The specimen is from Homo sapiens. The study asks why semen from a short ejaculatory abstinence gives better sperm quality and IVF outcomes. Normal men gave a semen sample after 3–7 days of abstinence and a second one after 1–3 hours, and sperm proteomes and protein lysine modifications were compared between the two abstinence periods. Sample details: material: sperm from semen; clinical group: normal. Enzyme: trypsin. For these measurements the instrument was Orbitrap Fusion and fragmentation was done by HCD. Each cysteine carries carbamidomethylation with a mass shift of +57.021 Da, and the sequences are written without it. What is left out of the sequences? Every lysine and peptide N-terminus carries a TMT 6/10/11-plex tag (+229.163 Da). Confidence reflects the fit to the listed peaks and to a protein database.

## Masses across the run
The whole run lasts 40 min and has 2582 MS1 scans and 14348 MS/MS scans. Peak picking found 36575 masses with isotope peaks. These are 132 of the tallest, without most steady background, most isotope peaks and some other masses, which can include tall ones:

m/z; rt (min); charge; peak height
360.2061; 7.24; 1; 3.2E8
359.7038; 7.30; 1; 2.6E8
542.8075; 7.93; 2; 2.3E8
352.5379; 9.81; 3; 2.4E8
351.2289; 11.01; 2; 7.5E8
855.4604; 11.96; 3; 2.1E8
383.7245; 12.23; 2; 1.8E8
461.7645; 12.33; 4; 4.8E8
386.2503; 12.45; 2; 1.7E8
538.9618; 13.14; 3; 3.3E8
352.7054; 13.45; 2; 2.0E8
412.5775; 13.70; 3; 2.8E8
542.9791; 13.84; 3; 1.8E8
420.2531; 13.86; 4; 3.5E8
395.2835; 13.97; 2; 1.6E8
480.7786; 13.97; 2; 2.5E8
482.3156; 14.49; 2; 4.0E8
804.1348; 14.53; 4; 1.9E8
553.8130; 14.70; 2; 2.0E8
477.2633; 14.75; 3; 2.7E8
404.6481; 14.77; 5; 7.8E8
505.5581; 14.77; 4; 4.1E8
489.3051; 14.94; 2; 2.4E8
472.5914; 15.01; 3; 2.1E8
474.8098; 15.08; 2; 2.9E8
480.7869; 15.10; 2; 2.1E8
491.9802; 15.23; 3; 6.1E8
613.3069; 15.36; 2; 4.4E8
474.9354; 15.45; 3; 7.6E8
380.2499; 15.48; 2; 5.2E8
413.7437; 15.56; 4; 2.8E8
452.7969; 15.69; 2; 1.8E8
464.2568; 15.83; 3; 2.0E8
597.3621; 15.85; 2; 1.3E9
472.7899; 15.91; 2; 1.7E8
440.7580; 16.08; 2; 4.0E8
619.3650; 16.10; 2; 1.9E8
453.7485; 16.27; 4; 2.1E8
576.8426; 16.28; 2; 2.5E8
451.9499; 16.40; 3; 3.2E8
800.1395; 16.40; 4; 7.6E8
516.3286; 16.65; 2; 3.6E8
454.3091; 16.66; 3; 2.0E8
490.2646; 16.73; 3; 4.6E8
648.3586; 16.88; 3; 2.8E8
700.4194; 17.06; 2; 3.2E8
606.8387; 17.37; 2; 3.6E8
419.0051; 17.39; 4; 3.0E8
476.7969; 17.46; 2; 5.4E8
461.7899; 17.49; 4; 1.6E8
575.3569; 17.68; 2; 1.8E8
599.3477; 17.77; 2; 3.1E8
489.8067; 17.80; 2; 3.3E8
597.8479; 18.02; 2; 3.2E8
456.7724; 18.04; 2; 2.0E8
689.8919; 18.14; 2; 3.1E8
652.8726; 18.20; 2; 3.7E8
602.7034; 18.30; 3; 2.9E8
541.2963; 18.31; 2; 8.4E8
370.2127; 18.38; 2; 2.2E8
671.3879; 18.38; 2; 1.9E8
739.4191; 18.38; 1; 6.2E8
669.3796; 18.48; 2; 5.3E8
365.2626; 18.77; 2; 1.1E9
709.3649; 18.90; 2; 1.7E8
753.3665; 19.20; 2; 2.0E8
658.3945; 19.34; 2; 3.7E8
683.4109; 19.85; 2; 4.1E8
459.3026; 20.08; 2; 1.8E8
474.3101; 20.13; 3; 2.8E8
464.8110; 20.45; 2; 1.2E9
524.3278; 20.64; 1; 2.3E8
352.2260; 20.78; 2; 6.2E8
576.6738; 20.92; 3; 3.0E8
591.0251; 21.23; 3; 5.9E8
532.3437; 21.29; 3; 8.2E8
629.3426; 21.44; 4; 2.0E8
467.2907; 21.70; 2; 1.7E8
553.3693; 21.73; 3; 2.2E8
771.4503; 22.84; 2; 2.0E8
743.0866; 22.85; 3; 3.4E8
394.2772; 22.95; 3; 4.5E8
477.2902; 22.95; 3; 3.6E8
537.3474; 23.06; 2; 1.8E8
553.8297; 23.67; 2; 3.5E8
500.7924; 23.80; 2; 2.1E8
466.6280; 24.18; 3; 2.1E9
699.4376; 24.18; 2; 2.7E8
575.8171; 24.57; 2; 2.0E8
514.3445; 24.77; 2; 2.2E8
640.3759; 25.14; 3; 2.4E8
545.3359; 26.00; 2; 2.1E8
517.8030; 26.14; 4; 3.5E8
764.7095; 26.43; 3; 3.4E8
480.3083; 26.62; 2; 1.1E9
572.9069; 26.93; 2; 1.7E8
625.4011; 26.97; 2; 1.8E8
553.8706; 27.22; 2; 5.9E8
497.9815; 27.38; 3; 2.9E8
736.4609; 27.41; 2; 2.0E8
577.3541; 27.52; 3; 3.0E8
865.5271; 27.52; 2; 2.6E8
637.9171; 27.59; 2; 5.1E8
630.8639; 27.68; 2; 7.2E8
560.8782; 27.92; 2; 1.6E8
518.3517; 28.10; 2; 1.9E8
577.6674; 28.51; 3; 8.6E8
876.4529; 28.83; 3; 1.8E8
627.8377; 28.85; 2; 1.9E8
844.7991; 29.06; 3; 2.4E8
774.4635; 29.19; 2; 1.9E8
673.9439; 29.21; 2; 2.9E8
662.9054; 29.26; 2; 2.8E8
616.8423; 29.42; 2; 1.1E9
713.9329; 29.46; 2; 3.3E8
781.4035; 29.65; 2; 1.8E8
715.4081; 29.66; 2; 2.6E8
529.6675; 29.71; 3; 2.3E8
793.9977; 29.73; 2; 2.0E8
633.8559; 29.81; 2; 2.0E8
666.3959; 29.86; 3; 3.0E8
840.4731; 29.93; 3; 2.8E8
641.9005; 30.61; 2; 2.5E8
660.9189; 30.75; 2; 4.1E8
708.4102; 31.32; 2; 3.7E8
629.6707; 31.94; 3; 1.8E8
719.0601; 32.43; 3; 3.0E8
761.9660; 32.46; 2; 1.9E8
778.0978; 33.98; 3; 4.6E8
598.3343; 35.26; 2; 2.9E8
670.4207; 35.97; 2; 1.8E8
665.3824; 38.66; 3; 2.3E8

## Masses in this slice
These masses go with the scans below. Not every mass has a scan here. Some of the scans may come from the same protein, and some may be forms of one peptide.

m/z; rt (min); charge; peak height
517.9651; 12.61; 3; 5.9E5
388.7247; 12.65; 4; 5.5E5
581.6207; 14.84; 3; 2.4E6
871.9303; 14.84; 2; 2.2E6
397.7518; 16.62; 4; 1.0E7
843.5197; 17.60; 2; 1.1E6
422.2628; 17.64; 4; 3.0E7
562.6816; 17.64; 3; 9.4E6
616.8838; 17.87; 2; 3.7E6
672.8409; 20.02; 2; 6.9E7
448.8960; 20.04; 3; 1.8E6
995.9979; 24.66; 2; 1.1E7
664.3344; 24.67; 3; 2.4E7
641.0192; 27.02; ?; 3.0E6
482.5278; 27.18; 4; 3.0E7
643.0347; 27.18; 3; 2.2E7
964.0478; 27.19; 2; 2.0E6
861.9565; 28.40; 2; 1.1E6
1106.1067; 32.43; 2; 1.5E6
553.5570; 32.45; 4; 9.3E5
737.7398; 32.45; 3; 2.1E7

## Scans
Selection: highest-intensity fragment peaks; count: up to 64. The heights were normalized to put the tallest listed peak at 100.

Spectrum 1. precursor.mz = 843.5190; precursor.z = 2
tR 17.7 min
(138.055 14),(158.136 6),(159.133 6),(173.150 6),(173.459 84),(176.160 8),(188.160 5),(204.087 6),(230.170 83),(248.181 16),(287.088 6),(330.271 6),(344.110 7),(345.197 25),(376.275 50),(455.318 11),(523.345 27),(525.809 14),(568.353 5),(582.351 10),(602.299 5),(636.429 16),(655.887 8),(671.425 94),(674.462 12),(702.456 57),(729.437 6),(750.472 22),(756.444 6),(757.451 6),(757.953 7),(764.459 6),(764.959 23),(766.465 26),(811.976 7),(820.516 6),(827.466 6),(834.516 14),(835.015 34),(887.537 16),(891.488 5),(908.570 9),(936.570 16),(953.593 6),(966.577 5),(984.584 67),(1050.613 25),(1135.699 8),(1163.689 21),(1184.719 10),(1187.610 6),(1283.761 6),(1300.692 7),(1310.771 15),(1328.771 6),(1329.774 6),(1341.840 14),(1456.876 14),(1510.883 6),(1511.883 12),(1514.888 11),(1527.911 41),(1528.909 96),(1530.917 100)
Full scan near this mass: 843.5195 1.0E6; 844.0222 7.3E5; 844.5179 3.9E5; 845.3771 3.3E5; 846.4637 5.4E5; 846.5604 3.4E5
Peak identities: 376.275 is y1, 523.345 is y2, 636.429 is y3, 750.472 is y4, 887.537 is y5, 984.584 is y6, 1341.840 is y7, 671.425 is y7++, 345.197 is b1, 702.456 is b2, 936.570 is b4, 1050.613 is b5, 525.809 is b5++, 1163.689 is b6, 582.351 is b6++, 1310.771 is b7, 655.887 is b7++, 674.462 is a2, 908.570 is a4, 1135.699 is a6, 834.516 is precursor-H2O++, 835.015 is precursor-NH3++, 455.318 is int KP, 230.170 is whole tag
First choice: DKPHNIFK
Match confidence: 0.99
Next best: none in contention

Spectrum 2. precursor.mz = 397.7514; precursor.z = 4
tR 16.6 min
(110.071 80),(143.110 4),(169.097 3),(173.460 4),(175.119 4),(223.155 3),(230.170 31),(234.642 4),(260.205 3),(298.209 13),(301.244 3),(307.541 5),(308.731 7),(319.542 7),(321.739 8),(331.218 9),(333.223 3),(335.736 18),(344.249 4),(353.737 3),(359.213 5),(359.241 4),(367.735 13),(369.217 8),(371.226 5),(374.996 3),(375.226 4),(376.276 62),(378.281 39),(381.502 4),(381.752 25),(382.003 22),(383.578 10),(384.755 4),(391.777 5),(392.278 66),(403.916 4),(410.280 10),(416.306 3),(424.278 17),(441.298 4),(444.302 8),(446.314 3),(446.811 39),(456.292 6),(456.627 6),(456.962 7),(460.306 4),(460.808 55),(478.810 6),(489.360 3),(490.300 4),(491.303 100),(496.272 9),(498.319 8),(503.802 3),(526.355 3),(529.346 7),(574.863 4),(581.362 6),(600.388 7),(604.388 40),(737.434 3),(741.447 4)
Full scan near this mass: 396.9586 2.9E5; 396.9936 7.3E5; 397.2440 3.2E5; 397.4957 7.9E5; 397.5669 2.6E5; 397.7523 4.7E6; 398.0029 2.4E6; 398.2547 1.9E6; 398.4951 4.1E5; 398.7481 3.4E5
Peak identities: 376.276 is y1, 491.303 is y2, 604.388 is y3, 741.447 is y4, 371.226 is y4++, 367.735 is b2++, 424.278 is b3++, 381.752 is precursor-CH4SO++++, 110.071 is H immonium, 230.170 is whole tag, 382.003 is precursor-CH4SO++++ isotope
First choice: M(ox)KLHLDK
Match confidence: 0.99
Next best: none in contention

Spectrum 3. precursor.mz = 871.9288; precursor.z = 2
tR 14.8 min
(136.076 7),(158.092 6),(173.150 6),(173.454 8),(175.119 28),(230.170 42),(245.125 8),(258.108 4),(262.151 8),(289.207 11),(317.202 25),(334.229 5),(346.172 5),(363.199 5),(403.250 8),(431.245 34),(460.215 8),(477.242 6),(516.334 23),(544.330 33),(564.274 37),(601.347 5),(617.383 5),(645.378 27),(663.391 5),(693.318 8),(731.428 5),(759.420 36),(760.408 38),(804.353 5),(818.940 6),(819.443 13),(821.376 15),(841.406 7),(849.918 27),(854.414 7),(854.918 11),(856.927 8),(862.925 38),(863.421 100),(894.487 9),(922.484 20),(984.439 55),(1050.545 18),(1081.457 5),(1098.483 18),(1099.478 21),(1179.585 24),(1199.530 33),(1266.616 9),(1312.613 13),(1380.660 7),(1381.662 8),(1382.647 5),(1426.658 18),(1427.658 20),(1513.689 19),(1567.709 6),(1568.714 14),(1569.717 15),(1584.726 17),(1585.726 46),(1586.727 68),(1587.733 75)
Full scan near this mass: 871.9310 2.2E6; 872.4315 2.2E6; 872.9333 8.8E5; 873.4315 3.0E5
Peak identities: 175.119 is y1, 262.151 is y2, 363.199 is y3, 477.242 is y4, 564.274 is y5, 693.318 is y6, 821.376 is y7, 984.439 is y8, 1098.483 is y9, 1199.530 is y10, 1312.613 is y11, 1426.658 is y12, 317.202 is b1, 431.245 is b2, 544.330 is b3, 645.378 is b4, 759.420 is b5, 922.484 is b6, 1050.545 is b7, 1179.585 is b8, 1266.616 is b9, 1380.660 is b10, 158.092 is y1-NH3, 245.125 is y2-NH3, 346.172 is y3-NH3, 460.215 is y4-NH3, 804.353 is y7-NH3, 1081.457 is y9-NH3, 289.207 is a1, 403.250 is a2, 516.334 is a3, 617.383 is a4, 731.428 is a5, 894.487 is a6, 862.925 is precursor-H2O++, 863.421 is precursor-NH3++, 258.108 is int QE, 136.076 is Y immonium, 230.170 is whole tag, 1099.478 is y9 isotope, 1381.662 is b10 isotope, 1427.658 is y12 isotope
First choice: SNLTNYQESNTSR
Match confidence: 0.99
Next best: none in contention

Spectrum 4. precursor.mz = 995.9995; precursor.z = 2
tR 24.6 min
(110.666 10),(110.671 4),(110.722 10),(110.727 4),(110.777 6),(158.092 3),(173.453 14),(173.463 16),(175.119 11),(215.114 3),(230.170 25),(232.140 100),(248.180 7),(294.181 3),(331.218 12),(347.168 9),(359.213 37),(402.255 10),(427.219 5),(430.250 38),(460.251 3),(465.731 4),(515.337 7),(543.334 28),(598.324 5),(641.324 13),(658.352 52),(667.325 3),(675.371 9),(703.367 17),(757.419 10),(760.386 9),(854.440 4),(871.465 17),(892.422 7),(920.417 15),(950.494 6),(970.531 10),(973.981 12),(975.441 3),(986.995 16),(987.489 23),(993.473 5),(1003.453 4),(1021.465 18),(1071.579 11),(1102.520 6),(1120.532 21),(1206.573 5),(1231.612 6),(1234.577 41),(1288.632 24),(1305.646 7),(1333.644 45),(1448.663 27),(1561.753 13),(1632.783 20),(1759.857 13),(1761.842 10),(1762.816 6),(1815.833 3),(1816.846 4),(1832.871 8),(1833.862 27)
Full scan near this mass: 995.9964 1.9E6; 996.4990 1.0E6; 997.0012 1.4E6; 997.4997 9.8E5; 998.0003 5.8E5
Peak identities: 175.119 is y1, 232.140 is y2, 347.168 is y3, 460.251 is y4, 658.352 is y6, 757.419 is y7, 871.465 is y8, 970.531 is y9, 1071.579 is y10, 1231.612 is y11, 1288.632 is y12, 1448.663 is y13, 1561.753 is y14, 1632.783 is y15, 359.213 is b1, 430.250 is b2, 543.334 is b3, 703.367 is b4, 760.386 is b5, 920.417 is b6, 1021.465 is b7, 1120.532 is b8, 1234.577 is b9, 1333.644 is b10, 1759.857 is b14, 158.092 is y1-NH3, 215.114 is y2-NH3, 641.324 is y6-NH3, 854.440 is y8-NH3, 1003.453 is b7-H2O, 1102.520 is b8-H2O, 331.218 is a1, 402.255 is a2, 515.337 is a3, 675.371 is a4, 892.422 is a6, 993.473 is a7, 1206.573 is a9, 1305.646 is a10, 986.995 is precursor-H2O++, 987.489 is precursor-NH3++, 427.219 is int PTLD, 230.170 is whole tag
First choice: EALCGCTVNVPTLDGR
Match confidence: 0.99
Next best: none in contention

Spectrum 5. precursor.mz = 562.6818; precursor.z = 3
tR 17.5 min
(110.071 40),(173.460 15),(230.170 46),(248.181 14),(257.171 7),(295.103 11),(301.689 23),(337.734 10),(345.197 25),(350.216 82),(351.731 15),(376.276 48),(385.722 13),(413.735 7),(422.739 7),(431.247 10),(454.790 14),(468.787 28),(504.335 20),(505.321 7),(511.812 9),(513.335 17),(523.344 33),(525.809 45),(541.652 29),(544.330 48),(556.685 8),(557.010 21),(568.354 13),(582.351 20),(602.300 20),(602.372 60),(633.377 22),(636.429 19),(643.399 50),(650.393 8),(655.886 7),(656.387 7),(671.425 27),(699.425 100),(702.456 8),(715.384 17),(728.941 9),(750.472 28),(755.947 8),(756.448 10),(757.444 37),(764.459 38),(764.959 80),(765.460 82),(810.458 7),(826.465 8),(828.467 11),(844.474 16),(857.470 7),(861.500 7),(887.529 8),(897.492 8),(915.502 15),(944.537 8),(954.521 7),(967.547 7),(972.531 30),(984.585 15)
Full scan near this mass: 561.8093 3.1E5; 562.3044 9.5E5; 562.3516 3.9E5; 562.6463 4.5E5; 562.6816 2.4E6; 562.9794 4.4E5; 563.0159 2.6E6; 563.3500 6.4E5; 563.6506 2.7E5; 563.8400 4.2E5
The same neutral mass as scan 1, in a different charge state and at about the same time. Recurring here: scan 1's b7++, y1, y2, y3, y4, y5, y6 and y7++.
Peak identities: 376.276 is y1, 523.344 is y2, 636.429 is y3, 750.472 is y4, 887.529 is y5, 984.585 is y6, 671.425 is y7++, 345.197 is b1, 702.456 is b2, 351.731 is b2++, 468.787 is b4++, 525.809 is b5++, 582.351 is b6++, 655.886 is b7++, 556.685 is precursor-H2O+++, 557.010 is precursor-NH3+++, 110.071 is H immonium, 230.170 is whole tag, 656.387 is b7++ isotope
First choice: DKPHNIFK
Match confidence: 0.99
Next best: none in contention

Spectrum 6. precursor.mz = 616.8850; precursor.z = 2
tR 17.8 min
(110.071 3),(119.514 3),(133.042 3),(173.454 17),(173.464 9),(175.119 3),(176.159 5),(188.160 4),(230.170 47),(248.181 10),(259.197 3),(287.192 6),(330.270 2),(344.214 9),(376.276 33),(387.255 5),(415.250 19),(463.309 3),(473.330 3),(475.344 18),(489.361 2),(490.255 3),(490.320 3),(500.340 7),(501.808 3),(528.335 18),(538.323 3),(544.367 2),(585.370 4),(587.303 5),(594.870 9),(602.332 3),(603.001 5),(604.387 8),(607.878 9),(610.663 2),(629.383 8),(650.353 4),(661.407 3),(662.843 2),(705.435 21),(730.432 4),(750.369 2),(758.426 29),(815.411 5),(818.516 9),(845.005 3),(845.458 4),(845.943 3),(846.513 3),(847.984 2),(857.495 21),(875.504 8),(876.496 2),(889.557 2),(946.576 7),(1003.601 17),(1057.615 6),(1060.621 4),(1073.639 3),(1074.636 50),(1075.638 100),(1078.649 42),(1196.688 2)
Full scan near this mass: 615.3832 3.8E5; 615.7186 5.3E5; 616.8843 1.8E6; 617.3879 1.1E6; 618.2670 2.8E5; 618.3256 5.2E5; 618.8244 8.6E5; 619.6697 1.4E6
Peak identities: 376.276 is y1, 475.344 is y2, 604.387 is y3, 705.435 is y4, 818.516 is y5, 889.557 is y6, 946.576 is y7, 287.192 is b1, 344.214 is b2, 415.250 is b3, 528.335 is b4, 629.383 is b5, 758.426 is b6, 857.495 is b7, 259.197 is a1, 387.255 is a3, 500.340 is a4, 730.432 is a6, 607.878 is precursor-H2O++, 230.170 is whole tag
First choice: GGAITEVK
Match confidence: 0.99
Next best: none in contention

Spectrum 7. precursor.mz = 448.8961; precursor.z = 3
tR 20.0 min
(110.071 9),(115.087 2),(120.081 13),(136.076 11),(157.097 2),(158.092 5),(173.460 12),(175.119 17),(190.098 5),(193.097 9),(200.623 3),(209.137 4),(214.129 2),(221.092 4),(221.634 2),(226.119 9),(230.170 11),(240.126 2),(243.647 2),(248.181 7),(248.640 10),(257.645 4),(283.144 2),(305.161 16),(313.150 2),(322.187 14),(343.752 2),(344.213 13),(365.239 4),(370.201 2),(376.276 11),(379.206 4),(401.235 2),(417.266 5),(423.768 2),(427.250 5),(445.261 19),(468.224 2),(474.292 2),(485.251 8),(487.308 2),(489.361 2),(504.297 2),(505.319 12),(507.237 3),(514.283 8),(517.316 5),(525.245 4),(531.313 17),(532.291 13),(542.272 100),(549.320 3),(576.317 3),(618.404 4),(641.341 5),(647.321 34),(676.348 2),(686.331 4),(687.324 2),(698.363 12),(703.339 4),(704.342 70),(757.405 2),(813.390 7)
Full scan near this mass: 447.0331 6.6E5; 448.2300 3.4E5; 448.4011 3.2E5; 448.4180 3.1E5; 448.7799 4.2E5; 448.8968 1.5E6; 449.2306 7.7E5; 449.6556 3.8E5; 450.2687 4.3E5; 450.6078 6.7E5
Peak identities: 175.119 is y1, 322.187 is y2, 485.251 is y3, 542.272 is y4, 641.341 is y5, 698.363 is y6, 813.390 is y7, 344.213 is b1, 445.261 is b2, 532.291 is b3, 647.321 is b4, 704.342 is b5, 158.092 is y1-NH3, 305.161 is y2-NH3, 468.224 is y3-NH3, 525.245 is y4-NH3, 427.250 is b2-H2O, 514.283 is b3-H2O, 686.331 is b5-H2O, 417.266 is a2, 504.297 is a3, 676.348 is a5, 157.097 is int GV, 193.097 is int GY-CO, 221.092 is int GY, 120.081 is F immonium, 136.076 is Y immonium, 230.170 is whole tag
First choice: NTSDGVGYFR
Match confidence: 0.99
Next best: none in contention

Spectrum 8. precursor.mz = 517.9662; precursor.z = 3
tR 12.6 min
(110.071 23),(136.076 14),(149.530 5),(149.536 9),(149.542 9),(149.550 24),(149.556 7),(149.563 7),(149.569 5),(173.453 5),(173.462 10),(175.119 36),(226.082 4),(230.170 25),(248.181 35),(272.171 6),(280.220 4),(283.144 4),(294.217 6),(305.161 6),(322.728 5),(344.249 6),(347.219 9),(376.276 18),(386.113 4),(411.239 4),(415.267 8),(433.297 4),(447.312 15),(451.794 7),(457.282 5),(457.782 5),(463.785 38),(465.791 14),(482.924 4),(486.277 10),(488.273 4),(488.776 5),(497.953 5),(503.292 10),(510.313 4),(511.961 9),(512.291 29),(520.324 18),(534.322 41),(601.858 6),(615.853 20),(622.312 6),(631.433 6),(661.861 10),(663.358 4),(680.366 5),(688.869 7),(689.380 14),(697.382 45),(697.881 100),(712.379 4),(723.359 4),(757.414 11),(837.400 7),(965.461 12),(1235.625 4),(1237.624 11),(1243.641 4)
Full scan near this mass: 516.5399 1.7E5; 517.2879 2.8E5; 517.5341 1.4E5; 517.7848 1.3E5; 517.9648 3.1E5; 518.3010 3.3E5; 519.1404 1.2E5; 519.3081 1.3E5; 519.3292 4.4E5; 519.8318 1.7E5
Peak identities: 175.119 is y1, 622.312 is y4, 723.359 is y5, 837.400 is y6, 965.461 is y8, 294.217 is b1++, 322.728 is b2++, 415.267 is b4++, 465.791 is b5++, 534.322 is b6++, 615.853 is b7++, 689.380 is b8++, 305.161 is y2-NH3, 457.282 is b5-NH3++, 511.961 is precursor-H2O+++, 512.291 is precursor-NH3+++, 110.071 is H immonium, 136.076 is Y immonium, 230.170 is whole tag, 457.782 is b5-NH3++ isotope
First choice: KGANTHYFR
Match confidence: 0.99
Next best: none in contention

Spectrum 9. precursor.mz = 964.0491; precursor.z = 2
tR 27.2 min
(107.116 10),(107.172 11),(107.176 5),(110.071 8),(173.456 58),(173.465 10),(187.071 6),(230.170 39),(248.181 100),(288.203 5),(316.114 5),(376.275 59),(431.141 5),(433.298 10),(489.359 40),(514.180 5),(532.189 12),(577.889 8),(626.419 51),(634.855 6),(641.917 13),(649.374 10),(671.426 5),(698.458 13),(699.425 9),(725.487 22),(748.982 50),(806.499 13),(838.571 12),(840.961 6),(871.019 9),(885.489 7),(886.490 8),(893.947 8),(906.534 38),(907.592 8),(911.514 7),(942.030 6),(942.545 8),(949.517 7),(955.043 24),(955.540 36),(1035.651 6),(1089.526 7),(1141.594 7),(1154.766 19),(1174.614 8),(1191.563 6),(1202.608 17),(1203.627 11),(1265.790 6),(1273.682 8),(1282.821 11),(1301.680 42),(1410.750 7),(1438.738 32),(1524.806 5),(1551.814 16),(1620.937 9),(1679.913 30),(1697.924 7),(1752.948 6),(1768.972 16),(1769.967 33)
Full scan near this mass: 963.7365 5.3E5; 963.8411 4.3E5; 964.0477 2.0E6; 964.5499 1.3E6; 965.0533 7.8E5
Peak identities: 376.275 is y1, 489.359 is y2, 626.419 is y3, 725.487 is y4, 838.571 is y5, 1089.526 is b8, 1202.608 is b9, 1301.680 is b10, 1438.738 is b11, 1551.814 is b12, 907.592 is y6-H2O, 1035.651 is y7-H2O, 1174.614 is a9, 1273.682 is a10, 1410.750 is a11, 955.043 is precursor-H2O++, 955.540 is precursor-NH3++, 316.114 is int AED, 110.071 is H immonium, 230.170 is whole tag
First choice: DAEDTLQSLVHIK
Match confidence: 0.90
Next best: none in contention

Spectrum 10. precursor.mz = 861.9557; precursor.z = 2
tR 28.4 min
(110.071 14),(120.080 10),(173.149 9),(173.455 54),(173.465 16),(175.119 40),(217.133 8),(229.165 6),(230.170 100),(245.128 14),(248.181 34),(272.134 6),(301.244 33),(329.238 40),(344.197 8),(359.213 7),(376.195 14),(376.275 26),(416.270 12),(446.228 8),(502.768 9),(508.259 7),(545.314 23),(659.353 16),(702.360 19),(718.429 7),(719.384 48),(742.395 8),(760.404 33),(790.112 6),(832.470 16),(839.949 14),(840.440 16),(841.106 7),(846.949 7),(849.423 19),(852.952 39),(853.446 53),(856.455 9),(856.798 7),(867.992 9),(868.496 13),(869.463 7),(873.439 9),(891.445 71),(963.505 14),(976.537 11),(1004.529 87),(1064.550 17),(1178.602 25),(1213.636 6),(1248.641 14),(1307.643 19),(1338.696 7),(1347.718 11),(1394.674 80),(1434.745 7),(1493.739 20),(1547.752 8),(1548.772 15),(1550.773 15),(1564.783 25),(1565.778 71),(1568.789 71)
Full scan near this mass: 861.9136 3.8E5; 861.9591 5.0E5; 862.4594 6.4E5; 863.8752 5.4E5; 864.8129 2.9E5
Peak identities: 175.119 is y1, 376.195 is y3, 719.384 is y6, 832.470 is y7, 963.505 is y8, 1064.550 is y9, 1178.602 is y10, 1307.643 is y11, 1394.674 is y12, 329.238 is b1, 416.270 is b2, 545.314 is b3, 659.353 is b4, 760.404 is b5, 891.445 is b6, 1004.529 is b7, 1248.641 is b9, 1347.718 is b10, 1434.745 is b11, 272.134 is y2-NH3, 702.360 is y6-NH3, 742.395 is b5-H2O, 873.439 is b6-H2O, 301.244 is a1, 976.537 is a7, 852.952 is precursor-H2O++, 853.446 is precursor-NH3++, 217.133 is int PF-CO, 245.128 is int PF, 344.197 is int PFV, 120.080 is F immonium, 230.170 is whole tag
First choice: VSENTMLPFVSNR
Match confidence: 0.99
Next best: none in contention

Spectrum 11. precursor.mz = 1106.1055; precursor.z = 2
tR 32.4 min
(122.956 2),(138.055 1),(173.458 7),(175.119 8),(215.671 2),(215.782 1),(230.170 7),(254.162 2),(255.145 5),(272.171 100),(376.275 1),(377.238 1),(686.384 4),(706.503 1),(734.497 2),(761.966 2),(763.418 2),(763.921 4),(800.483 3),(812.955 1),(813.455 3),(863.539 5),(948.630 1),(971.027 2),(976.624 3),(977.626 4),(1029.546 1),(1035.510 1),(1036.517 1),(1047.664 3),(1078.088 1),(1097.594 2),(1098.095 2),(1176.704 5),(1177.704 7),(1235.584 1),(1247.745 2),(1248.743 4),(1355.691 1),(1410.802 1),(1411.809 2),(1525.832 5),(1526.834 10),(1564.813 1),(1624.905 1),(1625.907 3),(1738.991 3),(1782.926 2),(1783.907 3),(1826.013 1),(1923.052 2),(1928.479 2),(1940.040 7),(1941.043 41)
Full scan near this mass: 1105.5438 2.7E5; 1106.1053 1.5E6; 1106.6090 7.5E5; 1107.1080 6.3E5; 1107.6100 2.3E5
Peak identities: 175.119 is y1, 272.171 is y2, 686.384 is y6, 1035.510 is y9, 1235.584 is y11, 377.238 is b1, 734.497 is b2, 863.539 is b3, 976.624 is b4, 1047.664 is b5, 1176.704 is b6, 1247.745 is b7, 1410.802 is b8, 1525.832 is b9, 763.418 is b9++, 1624.905 is b10, 812.955 is b10++, 1940.040 is b13, 254.162 is y2-H2O, 255.145 is y2-NH3, 706.503 is a2, 948.630 is a4, 1097.594 is precursor-NH3++, 230.170 is whole tag, 977.626 is b4 isotope, 1036.517 is y9 isotope, 1098.095 is precursor-NH3++ isotope, 1177.704 is b6 isotope, 1411.809 is b8 isotope, 1625.907 is b10 isotope
First choice: FKEIAEAYDVLSDPR
Match confidence: 0.99
Next best: none in contention

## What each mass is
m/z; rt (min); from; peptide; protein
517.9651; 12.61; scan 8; KGANTHYFR; UBA7
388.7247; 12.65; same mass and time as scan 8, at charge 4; KGANTHYFR; UBA7
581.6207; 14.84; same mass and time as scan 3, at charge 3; SNLTNYQESNTSR; TEKT3
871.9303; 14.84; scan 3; SNLTNYQESNTSR; TEKT3
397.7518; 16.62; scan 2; M(ox)KLHLDK; TEKT3
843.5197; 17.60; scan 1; DKPHNIFK; DNAJB1
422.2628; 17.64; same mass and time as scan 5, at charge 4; DKPHNIFK; DNAJB1
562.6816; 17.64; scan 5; DKPHNIFK; DNAJB1
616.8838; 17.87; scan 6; GGAITEVK; UBA7
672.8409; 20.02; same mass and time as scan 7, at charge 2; NTSDGVGYFR; TEKT3
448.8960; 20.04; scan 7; NTSDGVGYFR; TEKT3
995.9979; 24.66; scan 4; EALCGCTVNVPTLDGR; DNAJB1
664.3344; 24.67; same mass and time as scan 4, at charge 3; EALCGCTVNVPTLDGR; DNAJB1
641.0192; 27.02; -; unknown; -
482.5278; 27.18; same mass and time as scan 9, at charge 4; DAEDTLQSLVHIK; TEKT3
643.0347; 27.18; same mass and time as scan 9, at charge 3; DAEDTLQSLVHIK; TEKT3
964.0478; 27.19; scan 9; DAEDTLQSLVHIK; TEKT3
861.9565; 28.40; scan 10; VSENTMLPFVSNR; TEKT3
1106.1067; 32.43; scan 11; FKEIAEAYDVLSDPR; DNAJB1
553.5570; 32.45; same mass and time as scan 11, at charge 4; FKEIAEAYDVLSDPR; DNAJB1
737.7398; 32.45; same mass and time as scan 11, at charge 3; FKEIAEAYDVLSDPR; DNAJB1

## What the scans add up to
- Scans 1, 4, 5 and 11: 3 peptides of DnaJ homolog subfamily B member 1 (DNAJB1, P25685). These scans cover residues 45-59, 241-248 and 264-279 of its 340 residues.
- Scans 2, 3, 7, 9 and 10: 5 peptides of Tektin-3 (TEKT3, Q9BXF9). These scans cover residues 75-87, 102-114, 233-239, 276-285 and 440-452 of its 490 residues.
- Scans 6 and 8: 2 peptides of Ubiquitin-like modifier-activating enzyme 7 (UBA7, P41226). These scans cover residues 196-204 and 250-257 of its 1012 residues.